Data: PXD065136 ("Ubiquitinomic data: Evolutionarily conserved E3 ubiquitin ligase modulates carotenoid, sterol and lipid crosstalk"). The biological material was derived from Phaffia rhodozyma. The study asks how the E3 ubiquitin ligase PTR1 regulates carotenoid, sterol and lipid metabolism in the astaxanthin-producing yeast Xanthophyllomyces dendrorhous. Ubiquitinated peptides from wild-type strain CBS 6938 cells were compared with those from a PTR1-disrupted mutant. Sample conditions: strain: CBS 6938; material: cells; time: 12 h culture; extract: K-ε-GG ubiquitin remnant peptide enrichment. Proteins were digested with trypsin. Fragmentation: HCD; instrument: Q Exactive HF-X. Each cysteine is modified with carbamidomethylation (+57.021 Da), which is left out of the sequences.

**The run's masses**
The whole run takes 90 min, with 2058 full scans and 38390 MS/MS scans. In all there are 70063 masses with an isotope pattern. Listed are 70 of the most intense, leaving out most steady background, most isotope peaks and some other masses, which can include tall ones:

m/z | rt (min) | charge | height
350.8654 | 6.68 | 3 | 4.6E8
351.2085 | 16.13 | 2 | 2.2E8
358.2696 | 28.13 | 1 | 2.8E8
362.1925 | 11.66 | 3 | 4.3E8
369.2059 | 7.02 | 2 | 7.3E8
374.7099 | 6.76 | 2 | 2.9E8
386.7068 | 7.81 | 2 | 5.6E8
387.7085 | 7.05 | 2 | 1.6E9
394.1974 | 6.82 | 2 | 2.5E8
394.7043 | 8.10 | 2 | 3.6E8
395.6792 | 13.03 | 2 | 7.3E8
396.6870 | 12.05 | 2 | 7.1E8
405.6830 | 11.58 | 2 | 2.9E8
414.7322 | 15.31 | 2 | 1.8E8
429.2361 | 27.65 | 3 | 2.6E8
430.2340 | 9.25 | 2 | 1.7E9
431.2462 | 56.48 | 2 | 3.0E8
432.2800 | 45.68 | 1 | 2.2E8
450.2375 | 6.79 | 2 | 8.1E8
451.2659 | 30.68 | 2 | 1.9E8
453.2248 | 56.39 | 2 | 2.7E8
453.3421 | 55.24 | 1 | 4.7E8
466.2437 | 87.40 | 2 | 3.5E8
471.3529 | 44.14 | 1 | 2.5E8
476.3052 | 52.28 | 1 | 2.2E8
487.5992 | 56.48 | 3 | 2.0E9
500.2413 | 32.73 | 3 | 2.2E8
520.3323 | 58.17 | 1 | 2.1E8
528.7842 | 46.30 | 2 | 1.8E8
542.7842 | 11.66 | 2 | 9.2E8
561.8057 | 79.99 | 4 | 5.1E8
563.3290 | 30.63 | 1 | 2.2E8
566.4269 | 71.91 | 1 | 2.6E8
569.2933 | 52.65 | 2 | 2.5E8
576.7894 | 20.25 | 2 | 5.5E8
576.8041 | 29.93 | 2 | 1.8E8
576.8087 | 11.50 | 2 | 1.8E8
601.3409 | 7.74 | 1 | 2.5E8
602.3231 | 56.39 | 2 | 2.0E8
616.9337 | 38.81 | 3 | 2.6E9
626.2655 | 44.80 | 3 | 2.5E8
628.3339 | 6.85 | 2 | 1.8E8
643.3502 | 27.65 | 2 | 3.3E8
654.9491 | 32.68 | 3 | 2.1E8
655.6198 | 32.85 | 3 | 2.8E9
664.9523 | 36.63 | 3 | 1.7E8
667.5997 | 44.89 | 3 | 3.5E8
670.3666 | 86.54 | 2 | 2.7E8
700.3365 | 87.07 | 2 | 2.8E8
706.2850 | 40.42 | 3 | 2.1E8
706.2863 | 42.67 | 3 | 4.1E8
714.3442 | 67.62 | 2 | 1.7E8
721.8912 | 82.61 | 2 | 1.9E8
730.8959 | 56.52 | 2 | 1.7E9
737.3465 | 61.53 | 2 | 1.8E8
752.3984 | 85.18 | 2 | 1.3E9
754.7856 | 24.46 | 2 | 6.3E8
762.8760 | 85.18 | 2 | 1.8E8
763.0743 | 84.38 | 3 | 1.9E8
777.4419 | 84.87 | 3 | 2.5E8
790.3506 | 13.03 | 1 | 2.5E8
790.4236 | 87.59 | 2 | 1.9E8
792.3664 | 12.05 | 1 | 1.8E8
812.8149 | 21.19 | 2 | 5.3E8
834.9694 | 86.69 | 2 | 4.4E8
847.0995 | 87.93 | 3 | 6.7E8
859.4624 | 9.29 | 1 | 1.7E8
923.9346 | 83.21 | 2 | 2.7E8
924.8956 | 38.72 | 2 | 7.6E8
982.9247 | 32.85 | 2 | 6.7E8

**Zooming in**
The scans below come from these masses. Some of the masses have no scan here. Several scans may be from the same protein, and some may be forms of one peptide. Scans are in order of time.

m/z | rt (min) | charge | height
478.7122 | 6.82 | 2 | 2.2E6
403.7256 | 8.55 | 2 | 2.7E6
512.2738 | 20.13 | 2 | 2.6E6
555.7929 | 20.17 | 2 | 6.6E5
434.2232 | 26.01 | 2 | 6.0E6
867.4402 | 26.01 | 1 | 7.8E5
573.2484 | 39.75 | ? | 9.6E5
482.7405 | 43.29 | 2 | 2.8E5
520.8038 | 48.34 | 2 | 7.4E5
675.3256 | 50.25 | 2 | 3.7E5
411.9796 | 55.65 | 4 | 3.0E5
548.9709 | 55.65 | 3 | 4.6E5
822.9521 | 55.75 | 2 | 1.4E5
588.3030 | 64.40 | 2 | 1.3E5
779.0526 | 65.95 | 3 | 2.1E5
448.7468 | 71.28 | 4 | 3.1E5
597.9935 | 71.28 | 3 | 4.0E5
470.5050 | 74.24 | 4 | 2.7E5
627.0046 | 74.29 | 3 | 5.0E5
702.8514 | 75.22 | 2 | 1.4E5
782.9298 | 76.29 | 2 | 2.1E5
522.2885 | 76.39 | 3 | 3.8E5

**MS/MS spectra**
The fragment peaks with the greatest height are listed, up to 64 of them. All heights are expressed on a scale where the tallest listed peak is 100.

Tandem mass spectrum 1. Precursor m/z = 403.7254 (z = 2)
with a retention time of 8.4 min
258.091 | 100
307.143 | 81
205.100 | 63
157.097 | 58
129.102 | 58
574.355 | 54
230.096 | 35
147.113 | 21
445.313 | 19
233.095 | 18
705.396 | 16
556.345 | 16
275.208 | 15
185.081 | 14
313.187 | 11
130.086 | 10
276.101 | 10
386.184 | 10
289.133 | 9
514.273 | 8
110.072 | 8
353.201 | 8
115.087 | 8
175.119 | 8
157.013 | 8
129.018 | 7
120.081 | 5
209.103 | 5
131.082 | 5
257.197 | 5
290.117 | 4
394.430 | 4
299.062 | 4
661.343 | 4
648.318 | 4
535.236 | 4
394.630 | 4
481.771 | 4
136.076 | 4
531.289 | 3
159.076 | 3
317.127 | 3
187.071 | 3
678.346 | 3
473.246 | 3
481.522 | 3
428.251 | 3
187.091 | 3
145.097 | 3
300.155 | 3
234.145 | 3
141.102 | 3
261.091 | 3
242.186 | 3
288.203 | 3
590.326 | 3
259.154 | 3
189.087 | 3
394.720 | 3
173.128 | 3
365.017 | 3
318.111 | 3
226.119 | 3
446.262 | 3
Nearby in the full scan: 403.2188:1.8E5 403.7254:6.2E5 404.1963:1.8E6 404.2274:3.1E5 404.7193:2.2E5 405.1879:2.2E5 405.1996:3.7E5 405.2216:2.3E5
Assignments:
129.10: y1-H2O
130.09: y1-NH3
147.11: y1
205.10: a2
233.10: b2
257.20: y2-H2O
275.21: y2
300.16: EGI internal
318.11: MEG internal
353.20: y6²⁺
394.72: prec-H2O²⁺
428.25: EGIK internal
445.31: y4
556.35: y5-H2O
574.36: y5
705.40: y6
Likeliest peptide: TMEGIKK [0.99]
From: D-lactate dehydrogenase (cytochrome) (A0A0F7SK17, Phaffia rhodozyma)

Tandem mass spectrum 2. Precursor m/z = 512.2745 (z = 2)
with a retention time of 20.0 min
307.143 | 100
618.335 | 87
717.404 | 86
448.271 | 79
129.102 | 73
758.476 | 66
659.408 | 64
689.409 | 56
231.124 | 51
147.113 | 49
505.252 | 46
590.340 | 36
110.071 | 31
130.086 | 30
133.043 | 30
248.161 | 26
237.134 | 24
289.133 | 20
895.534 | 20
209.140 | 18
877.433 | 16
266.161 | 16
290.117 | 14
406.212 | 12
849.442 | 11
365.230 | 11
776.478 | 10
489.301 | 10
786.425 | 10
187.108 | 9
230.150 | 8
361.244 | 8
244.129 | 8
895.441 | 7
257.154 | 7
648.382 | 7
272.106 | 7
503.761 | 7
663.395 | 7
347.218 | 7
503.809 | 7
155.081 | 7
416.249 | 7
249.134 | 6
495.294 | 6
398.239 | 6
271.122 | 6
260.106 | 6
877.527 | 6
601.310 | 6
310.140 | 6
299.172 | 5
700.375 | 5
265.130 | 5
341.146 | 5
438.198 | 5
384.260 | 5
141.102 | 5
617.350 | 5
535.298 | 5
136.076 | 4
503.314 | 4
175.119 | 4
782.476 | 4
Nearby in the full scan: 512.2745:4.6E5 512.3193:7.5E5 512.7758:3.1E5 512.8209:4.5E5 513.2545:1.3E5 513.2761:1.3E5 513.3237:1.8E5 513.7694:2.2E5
Assignments:
129.10: y1-H2O
130.09: y1-NH3
133.04: immonium C(cam)
136.08: immonium Y
147.11: y1
289.13: y2-H2O
290.12: y2-NH3
299.17: ANI internal
307.14: y2
398.24: ANIV internal
406.21: y3
503.76: prec-NH3²⁺
505.25: b4
590.34: a5
601.31: b5-NH3
618.34: b5
689.41: a6
700.38: b6-NH3
717.40: b6
849.44: a7
877.43: b7
Likeliest peptide: RYANIVCK [0.99]
From: 40s ribosomal protein s18 (A0A0F7SU66, Phaffia rhodozyma)
Another precursor seems to contribute: KHVGIGALTK [z=2] - y2 248.16, b2 266.16, y3 361.24, b3 365.23, y5 489.30, y7 659.41, b7 663.40, y8 758.48, b8 776.48, b9 877.53, y9 895.53

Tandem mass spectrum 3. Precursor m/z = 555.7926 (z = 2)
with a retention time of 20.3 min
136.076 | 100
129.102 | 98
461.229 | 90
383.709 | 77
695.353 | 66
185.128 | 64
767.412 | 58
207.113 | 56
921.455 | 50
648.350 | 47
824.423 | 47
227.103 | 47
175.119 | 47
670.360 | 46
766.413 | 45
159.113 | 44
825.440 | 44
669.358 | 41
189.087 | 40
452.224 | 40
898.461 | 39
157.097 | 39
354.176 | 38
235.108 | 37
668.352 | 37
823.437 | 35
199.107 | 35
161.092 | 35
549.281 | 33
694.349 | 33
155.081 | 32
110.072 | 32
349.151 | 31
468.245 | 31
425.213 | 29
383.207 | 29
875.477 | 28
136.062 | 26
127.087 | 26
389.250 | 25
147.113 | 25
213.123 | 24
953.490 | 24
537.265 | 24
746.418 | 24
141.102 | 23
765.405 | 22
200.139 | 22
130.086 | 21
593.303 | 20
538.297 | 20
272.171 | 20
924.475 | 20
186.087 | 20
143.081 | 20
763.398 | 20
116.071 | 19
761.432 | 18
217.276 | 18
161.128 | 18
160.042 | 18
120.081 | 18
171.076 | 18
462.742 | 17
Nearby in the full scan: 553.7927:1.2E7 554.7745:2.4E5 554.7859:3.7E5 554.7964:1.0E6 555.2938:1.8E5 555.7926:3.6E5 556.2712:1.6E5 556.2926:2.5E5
Assignments:
129.10: y1-H2O
130.09: y1-NH3
136.08: immonium Y
147.11: y1
207.11: a2
235.11: b2
349.15: b3
389.25: y2
549.28: y3
648.35: y4
761.43: y5
875.48: y6
Likeliest peptide: YANIVCK[GG]K as its M+1 isotope [0.90]
From: 40s ribosomal protein s18 (A0A0F7SU66, Phaffia rhodozyma)

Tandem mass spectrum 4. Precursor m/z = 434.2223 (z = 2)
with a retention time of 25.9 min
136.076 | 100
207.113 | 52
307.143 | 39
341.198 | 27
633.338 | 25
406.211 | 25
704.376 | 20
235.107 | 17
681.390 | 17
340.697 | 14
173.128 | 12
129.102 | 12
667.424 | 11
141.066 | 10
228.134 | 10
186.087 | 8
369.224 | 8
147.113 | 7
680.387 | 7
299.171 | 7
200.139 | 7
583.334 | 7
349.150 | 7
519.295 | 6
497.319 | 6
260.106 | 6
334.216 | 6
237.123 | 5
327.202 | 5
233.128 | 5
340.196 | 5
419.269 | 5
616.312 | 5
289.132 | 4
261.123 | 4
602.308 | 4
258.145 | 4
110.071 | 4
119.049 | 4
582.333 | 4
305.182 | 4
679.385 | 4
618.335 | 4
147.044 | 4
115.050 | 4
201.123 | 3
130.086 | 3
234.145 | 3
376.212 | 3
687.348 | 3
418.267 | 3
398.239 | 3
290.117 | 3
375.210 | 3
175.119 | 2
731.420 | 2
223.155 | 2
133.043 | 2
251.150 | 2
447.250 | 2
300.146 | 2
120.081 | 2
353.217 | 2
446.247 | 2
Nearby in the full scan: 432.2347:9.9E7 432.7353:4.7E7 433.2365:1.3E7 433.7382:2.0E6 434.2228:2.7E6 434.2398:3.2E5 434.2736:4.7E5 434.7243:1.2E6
Compared with scan 2, this peptide measures about 156.10 Da lighter. Recurring here: that scan's y1, y2 and y3. Moved by the same mass: scan 2's b4 to 349.15 (b3 here).
Assignments:
129.10: y1-H2O
130.09: y1-NH3
133.04: immonium C(cam)
136.08: immonium Y
147.11: y1
186.09: AN internal
200.14: NI-CO internal
207.11: a2
228.13: NI internal
235.11: b2
260.11: VC internal
289.13: y2-H2O
290.12: y2-NH3
299.17: ANI internal
307.14: y2
327.20: NIV internal
349.15: b3
398.24: ANIV internal
406.21: y3
519.30: y4
616.31: y5-NH3
633.34: y5
687.35: y6-NH3
704.38: y6
Likeliest peptide: YANIVCK [0.99]
From: 40s ribosomal protein s18 (A0A0F7SU66, Phaffia rhodozyma)
Another precursor seems to contribute: SIGIKPPR [z=2] - y1 175.12, b2 201.12, b3 258.15, y3 369.22, y4 497.32, y6 667.42

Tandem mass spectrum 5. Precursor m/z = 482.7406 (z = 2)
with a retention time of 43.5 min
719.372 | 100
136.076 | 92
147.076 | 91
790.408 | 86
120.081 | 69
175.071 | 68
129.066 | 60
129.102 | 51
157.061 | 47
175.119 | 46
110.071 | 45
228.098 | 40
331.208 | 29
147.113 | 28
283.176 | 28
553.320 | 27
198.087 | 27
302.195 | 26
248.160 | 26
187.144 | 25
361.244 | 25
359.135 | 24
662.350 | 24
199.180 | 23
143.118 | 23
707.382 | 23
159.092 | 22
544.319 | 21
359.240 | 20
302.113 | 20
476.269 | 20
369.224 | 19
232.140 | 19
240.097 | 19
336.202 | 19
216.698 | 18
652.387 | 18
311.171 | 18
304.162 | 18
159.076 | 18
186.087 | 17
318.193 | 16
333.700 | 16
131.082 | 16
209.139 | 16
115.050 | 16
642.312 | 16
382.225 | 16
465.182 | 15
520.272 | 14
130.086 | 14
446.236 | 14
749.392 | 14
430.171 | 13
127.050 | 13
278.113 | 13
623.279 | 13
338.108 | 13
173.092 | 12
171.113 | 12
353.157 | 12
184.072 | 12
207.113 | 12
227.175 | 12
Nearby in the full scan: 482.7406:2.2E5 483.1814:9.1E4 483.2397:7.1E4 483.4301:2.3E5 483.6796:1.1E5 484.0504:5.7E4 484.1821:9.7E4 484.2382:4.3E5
Assignments:
129.10: y1-H2O
130.09: y1-NH3
147.08: a2
147.11: y1
157.06: b2-H2O
159.09: immonium W
175.07: b2
228.10: b3-H2O
248.16: y2
359.14: GWD internal
361.24: y3
430.17: AGWD internal
476.27: y4
662.35: y5
719.37: y6
790.41: y7
Likeliest peptide: SSAGWDLTK [0.99]
From: D-lactate dehydrogenase (cytochrome) (A0A0F7SK17, Phaffia rhodozyma)

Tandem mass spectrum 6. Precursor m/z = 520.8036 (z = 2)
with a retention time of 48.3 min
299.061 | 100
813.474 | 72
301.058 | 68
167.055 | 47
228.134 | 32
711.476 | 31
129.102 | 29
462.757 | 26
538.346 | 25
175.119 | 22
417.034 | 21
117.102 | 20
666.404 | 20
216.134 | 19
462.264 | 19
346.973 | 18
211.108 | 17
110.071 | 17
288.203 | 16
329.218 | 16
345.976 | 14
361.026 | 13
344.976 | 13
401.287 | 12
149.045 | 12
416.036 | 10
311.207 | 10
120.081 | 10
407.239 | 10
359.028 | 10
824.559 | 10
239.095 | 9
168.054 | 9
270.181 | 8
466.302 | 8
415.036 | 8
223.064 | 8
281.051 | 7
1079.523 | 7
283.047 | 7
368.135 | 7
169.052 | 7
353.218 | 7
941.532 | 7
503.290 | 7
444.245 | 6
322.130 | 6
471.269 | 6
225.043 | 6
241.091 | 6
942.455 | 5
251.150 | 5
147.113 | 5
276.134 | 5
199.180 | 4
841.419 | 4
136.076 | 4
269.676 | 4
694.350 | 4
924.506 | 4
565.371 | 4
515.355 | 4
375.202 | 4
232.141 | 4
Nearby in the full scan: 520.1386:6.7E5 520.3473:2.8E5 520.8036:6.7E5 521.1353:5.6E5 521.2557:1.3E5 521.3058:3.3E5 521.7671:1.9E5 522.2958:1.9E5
Assignments:
110.07: immonium H
120.08: immonium F
175.12: y1
211.11: b2-NH3
228.13: b2
269.68: y4²⁺
288.20: y2
375.20: b3
401.29: y3
407.24: y6²⁺
462.76: y7-NH3²⁺
471.27: y7²⁺
538.35: y4
666.40: y5
813.47: y6
924.51: y7-NH3
941.53: y7
Likeliest peptide: VQFQHILR [0.99]
From: 40s ribosomal protein s18 (A0A0F7SU66, Phaffia rhodozyma)

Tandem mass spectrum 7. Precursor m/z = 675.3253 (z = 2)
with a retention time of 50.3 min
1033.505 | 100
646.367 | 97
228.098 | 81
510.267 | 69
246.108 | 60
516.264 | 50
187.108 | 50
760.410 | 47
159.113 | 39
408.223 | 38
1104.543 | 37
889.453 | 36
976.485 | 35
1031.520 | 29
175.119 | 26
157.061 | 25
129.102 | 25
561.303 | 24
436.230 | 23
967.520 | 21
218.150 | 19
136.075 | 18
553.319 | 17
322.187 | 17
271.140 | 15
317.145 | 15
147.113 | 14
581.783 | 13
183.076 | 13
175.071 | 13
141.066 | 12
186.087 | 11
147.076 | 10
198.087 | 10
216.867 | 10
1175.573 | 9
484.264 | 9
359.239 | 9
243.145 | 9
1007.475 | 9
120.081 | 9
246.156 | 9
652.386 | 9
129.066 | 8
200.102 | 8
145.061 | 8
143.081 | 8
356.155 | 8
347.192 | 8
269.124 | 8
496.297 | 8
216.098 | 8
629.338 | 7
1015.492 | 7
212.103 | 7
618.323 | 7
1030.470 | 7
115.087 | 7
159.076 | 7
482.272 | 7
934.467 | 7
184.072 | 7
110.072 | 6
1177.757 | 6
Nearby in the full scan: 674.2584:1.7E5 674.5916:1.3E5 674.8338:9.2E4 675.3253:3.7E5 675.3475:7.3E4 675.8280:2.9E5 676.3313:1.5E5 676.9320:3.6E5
Assignments:
115.09: AA-CO internal
120.08: immonium F
129.07: AG internal
141.07: SA-H2O internal
143.08: AA internal
145.06: GS internal
147.08: a2
157.06: b2-H2O
159.08: SA internal
175.07: b2
175.12: y1
198.09: AGS-H2O internal
200.10: AAG internal
212.10: NP internal
216.10: AGS internal
228.10: b3-H2O
246.11: b3
317.15: b4
322.19: y2
356.16: b5-H2O
436.23: y3
629.34: y5-NH3
646.37: y5
760.41: y6
889.45: y7
976.49: y8
1015.49: y9-H2O
1033.51: y9
1104.54: y10
1175.57: y11
Likeliest peptide: SSAAGSENPINFR [0.99]
From: D-lactate dehydrogenase (cytochrome) (A0A0F7SK17, Phaffia rhodozyma)

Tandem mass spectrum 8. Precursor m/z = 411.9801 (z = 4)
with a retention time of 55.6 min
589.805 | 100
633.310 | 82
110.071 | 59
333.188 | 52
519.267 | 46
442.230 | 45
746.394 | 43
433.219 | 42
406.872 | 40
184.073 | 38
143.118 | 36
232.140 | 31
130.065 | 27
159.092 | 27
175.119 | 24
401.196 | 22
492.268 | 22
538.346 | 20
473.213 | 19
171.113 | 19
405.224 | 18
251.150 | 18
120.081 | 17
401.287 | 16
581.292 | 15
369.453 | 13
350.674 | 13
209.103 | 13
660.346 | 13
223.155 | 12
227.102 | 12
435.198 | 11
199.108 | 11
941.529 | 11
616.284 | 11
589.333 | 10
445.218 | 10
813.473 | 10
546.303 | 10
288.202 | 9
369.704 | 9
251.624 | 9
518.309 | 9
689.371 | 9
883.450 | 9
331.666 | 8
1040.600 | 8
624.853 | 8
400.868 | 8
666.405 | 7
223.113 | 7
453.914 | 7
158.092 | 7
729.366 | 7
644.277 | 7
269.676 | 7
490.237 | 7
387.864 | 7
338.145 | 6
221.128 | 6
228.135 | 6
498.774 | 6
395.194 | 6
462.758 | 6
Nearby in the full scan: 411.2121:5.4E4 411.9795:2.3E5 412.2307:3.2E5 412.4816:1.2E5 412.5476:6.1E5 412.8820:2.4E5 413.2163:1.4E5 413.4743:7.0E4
Against scan 6, this peptide measures about 604.30 Da heavier. Recurring here: scan 6's y1, y2, y3, y4, y4²⁺, y5, y6 and y7.
Assignments:
110.07: immonium H
120.08: immonium F
143.12: a2
158.09: y1-NH3
171.11: b2
175.12: y1
269.68: y4²⁺
288.20: y2
338.15: EAH internal
369.45: y12⁴⁺
369.70: y12⁴⁺+i
401.29: y3
435.20: PEAH internal
462.76: y7-NH3²⁺
492.27: y12³⁺
538.35: y4
589.33: y9²⁺
624.85: y10²⁺
666.41: y5
689.37: y11²⁺
813.47: y6
941.53: y7
1040.60: y8
Likeliest peptide: VAPEAHVQFQHILR [0.99]
From: 40s ribosomal protein s18 (A0A0F7SU66, Phaffia rhodozyma)

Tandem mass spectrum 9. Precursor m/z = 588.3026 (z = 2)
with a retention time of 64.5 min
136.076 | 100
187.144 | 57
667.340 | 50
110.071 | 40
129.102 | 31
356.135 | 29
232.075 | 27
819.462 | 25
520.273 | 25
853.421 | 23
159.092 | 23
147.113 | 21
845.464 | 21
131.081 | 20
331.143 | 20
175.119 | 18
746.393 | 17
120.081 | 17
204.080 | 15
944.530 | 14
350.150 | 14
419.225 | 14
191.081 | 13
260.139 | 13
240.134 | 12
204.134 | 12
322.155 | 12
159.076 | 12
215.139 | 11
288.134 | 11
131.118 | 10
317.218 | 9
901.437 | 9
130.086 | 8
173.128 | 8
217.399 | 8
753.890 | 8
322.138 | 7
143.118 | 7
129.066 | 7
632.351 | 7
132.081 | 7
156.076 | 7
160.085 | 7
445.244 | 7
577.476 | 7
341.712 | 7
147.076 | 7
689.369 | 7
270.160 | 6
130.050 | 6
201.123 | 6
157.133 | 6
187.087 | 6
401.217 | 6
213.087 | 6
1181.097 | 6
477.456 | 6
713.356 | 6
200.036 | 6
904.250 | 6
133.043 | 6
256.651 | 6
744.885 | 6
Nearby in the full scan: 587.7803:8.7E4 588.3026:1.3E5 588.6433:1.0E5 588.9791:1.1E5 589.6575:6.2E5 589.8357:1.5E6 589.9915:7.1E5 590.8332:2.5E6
Assignments:
120.08: immonium F
133.04: a1
175.12: y1
204.08: a2
232.08: b2
331.14: b3
632.35: y5
746.39: y6
845.46: y7
944.53: y8
Likeliest peptide: CAVVNFPNVR [0.99]
From: D-lactate dehydrogenase (cytochrome) (A0A0F7SK17, Phaffia rhodozyma)

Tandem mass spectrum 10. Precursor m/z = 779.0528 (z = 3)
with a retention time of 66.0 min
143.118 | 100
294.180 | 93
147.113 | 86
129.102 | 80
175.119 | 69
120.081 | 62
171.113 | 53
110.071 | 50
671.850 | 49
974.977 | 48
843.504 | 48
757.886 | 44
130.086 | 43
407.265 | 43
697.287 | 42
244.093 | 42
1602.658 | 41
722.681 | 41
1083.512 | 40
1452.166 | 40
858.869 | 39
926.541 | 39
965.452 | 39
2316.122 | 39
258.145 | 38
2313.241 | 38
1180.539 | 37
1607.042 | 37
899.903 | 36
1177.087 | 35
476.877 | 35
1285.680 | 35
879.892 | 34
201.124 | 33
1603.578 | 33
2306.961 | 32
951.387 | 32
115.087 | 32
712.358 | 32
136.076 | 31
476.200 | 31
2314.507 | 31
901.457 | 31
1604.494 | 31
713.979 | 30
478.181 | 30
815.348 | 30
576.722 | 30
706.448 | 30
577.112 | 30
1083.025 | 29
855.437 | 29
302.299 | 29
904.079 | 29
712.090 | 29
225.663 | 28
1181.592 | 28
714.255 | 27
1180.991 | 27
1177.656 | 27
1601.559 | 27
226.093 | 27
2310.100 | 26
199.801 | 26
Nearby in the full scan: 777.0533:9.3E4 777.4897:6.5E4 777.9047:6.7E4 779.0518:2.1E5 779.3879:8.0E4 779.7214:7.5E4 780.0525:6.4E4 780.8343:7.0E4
Assignments:
110.07: immonium H
120.08: immonium F
129.10: y1-H2O
130.09: y1-NH3
143.12: a2
147.11: y1
171.11: b2
258.15: b3
294.18: y2
407.27: y3
476.20: b9²⁺
697.29: b14²⁺
706.45: y6
815.35: b16²⁺
843.50: y7
855.44: y16²⁺
858.87: b17²⁺
899.90: b18-NH3²⁺
951.39: b9
1083.03: y20²⁺
1285.68: y12
Likeliest peptide: GLSACHMGHVGDGNVHSVILFK [0.99]
From: D-lactate dehydrogenase (cytochrome) (A0A0F7SK17, Phaffia rhodozyma)

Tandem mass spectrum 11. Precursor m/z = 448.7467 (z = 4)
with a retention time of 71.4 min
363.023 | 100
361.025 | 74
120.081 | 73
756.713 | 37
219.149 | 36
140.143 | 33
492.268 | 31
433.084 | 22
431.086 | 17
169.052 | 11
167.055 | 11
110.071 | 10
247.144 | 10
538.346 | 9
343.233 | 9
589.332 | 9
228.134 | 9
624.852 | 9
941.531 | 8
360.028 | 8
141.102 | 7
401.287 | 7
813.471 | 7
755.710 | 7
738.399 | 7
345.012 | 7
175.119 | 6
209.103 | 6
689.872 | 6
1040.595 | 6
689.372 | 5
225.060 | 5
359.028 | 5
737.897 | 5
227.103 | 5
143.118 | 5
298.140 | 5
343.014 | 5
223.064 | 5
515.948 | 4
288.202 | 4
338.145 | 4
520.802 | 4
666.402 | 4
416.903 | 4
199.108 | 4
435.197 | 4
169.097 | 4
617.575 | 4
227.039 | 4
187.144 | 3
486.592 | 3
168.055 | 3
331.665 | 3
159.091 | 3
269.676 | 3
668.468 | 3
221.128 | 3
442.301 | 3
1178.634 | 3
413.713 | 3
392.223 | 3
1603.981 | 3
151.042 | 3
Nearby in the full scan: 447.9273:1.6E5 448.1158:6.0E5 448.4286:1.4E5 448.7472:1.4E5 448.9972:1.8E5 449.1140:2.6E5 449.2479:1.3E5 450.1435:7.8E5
Compared with scan 8, the neutral mass is about 147.07 Da heavier. Recurring here: that scan's y5, y6, y7, y8, y9²⁺, y10²⁺, y11²⁺ and y12³⁺.
Assignments:
110.07: immonium H
120.08: immonium F
175.12: y1
219.15: a2
247.14: b2
269.68: y4²⁺
288.20: y2
298.14: APE internal
338.15: EAH internal
401.29: y3
416.90: y10³⁺
435.20: PEAH internal
492.27: y12³⁺
515.95: y13³⁺
520.80: y8²⁺
538.35: y4
589.33: y9²⁺
624.85: y10²⁺
666.40: y5
689.37: y11²⁺
689.87: y11²⁺+i
737.90: y12²⁺
738.40: y12²⁺+i
813.47: y6
941.53: y7
1040.60: y8
Likeliest peptide: FVAPEAHVQFQHILR [0.99]
From: 40s ribosomal protein s18 (A0A0F7SU66, Phaffia rhodozyma)

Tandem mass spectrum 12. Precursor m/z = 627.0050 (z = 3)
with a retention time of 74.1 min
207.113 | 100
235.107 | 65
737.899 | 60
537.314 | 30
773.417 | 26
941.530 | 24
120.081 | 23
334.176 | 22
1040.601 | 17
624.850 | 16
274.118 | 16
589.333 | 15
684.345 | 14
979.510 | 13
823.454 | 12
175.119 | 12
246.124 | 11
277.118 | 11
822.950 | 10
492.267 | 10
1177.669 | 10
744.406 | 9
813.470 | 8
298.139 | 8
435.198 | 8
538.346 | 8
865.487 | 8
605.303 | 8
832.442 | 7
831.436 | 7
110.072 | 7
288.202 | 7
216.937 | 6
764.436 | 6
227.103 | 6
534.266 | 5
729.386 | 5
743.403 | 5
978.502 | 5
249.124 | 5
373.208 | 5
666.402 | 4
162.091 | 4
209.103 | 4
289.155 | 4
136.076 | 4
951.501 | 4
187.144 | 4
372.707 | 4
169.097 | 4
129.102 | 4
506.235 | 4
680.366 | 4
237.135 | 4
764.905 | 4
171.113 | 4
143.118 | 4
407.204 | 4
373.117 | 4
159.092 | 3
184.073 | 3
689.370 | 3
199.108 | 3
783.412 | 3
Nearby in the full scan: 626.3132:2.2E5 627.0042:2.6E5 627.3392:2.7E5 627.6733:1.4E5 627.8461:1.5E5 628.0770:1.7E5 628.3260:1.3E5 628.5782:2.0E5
Compared with scan 11, the neutral mass is about 87.04 Da heavier. The peaks in common include that scan's y5, y6, y7, y8, y9²⁺, y10²⁺, y11²⁺ and y12²⁺. Moved by the same mass: that scan's b2 to 334.18 (b3 here).
Assignments:
110.07: immonium H
120.08: immonium F
143.12: VA-CO internal
169.10: AP internal
171.11: VA internal
175.12: y1
199.11: PE-CO internal
207.11: a2
209.10: AH internal
227.10: PE internal
235.11: b2
237.14: HV internal
288.20: y2
298.14: APE internal
334.18: b3
435.20: PEAH internal
534.27: PEAHV internal
538.35: y4
589.33: y9²⁺
624.85: y10²⁺
666.40: y5
680.37: y11-H2O²⁺
689.37: y11²⁺
729.39: y12-NH3²⁺
737.90: y12²⁺
764.91: y13-NH3²⁺
773.42: y13²⁺
813.47: y6
822.95: y14²⁺
823.45: y14²⁺+i
941.53: y7
1040.60: y8
1177.67: y9
Likeliest peptide: SFVAPEAHVQFQHILR [0.99]
From: 40s ribosomal protein s18 (A0A0F7SU66, Phaffia rhodozyma)

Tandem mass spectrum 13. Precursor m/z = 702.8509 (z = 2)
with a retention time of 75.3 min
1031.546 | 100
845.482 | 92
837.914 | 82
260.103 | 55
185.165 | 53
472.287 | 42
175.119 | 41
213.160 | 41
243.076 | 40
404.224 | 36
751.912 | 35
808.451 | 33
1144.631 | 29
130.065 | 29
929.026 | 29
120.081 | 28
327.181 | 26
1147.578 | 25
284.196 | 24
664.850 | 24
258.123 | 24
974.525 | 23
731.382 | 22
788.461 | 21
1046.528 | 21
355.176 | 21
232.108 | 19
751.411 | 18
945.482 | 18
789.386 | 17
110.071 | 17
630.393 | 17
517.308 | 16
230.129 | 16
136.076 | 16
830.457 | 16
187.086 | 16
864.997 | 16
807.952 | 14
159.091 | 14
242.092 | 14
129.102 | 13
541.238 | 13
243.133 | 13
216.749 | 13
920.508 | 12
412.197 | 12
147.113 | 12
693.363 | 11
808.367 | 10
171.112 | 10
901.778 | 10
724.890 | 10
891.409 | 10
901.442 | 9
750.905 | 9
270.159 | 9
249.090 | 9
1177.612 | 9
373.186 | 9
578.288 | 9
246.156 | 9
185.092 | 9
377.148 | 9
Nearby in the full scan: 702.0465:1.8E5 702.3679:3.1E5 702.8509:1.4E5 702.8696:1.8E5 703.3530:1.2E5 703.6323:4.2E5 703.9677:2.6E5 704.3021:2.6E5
Assignments:
159.09: immonium W
175.12: y1
230.13: a2
258.12: b2
472.29: y4
731.38: y6
830.46: y7
945.48: y8
1046.53: y9
1147.58: y10
Likeliest peptide: AWTTDVCVPISR [0.99]
From: D-lactate dehydrogenase (cytochrome) (A0A0F7SK17, Phaffia rhodozyma)

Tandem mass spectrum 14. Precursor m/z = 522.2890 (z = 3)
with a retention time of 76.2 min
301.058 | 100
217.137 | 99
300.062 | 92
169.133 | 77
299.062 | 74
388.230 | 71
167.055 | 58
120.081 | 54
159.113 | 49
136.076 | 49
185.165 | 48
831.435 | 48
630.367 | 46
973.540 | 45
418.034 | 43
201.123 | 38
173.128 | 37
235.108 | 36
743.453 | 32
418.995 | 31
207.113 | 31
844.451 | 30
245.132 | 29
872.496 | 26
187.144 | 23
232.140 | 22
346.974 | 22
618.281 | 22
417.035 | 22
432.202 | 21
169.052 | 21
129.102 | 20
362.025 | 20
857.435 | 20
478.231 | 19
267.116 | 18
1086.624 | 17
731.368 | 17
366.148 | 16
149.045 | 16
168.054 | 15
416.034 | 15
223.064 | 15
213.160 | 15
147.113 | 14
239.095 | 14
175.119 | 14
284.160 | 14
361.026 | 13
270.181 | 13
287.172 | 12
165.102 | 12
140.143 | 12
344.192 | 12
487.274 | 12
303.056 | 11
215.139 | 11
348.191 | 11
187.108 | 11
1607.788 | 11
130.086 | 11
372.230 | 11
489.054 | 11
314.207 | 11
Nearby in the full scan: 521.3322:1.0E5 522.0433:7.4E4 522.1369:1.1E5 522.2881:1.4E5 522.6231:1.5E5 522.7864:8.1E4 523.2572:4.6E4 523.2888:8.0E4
Assignments:
136.08: immonium Y
175.12: y1
217.14: a2
232.14: y2
245.13: b2
348.19: YAL internal
366.15: MYA internal
372.23: y6²⁺
388.23: y4
487.27: y8²⁺
630.37: y5
743.45: y6
872.50: y7
973.54: y8
1086.62: y9
Likeliest peptide: IMYALTEIK[GG]GVGR [0.99]
From: 40s ribosomal protein s18 (A0A0F7SU66, Phaffia rhodozyma)

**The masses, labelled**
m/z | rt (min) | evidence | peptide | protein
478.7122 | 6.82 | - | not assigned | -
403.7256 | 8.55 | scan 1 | TMEGIKK | D-lactate dehydrogenase (cytochrome) (A0A0F7SK17)
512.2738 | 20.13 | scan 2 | RYANIVCK | 40s ribosomal protein s18 (A0A0F7SU66)
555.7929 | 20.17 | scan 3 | YANIVCK[GG]K as its M+1 isotope | 40s ribosomal protein s18 (A0A0F7SU66)
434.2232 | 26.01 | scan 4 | YANIVCK | 40s ribosomal protein s18 (A0A0F7SU66)
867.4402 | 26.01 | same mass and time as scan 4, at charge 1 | YANIVCK | 40s ribosomal protein s18 (A0A0F7SU66)
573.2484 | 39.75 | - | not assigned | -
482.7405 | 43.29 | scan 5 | SSAGWDLTK | D-lactate dehydrogenase (cytochrome) (A0A0F7SK17)
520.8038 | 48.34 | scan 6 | VQFQHILR | 40s ribosomal protein s18 (A0A0F7SU66)
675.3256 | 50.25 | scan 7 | SSAAGSENPINFR | D-lactate dehydrogenase (cytochrome) (A0A0F7SK17)
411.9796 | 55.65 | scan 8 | VAPEAHVQFQHILR | 40s ribosomal protein s18 (A0A0F7SU66)
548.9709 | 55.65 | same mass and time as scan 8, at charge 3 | VAPEAHVQFQHILR | 40s ribosomal protein s18 (A0A0F7SU66)
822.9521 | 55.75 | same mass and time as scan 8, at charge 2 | VAPEAHVQFQHILR | 40s ribosomal protein s18 (A0A0F7SU66)
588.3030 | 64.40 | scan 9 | CAVVNFPNVR | D-lactate dehydrogenase (cytochrome) (A0A0F7SK17)
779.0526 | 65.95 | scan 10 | GLSACHMGHVGDGNVHSVILFK | D-lactate dehydrogenase (cytochrome) (A0A0F7SK17)
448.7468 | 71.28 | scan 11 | FVAPEAHVQFQHILR | 40s ribosomal protein s18 (A0A0F7SU66)
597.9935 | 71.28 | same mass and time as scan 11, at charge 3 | FVAPEAHVQFQHILR | 40s ribosomal protein s18 (A0A0F7SU66)
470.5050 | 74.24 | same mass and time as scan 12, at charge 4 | SFVAPEAHVQFQHILR | 40s ribosomal protein s18 (A0A0F7SU66)
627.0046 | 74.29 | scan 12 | SFVAPEAHVQFQHILR | 40s ribosomal protein s18 (A0A0F7SU66)
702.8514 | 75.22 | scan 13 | AWTTDVCVPISR | D-lactate dehydrogenase (cytochrome) (A0A0F7SK17)
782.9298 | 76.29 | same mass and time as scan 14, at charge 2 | IMYALTEIK[GG]GVGR | 40s ribosomal protein s18 (A0A0F7SU66)
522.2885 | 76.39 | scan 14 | IMYALTEIK[GG]GVGR | 40s ribosomal protein s18 (A0A0F7SU66)

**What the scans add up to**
- Scans 1, 5, 7, 9, 10 and 13: 6 peptides of D-lactate dehydrogenase (cytochrome) (A0A0F7SK17, Phaffia rhodozyma). These scans cover residues 39-51, 296-304, 331-340, 446-457, 473-494 and 545-551 of its 574 residues.
- Scans 2, 3, 4, 6, 8, 11, 12 and 14: 8 peptides of 40s ribosomal protein s18 (A0A0F7SU66, Phaffia rhodozyma). These scans cover residues 60-75 and 87-108 of its 212 residues.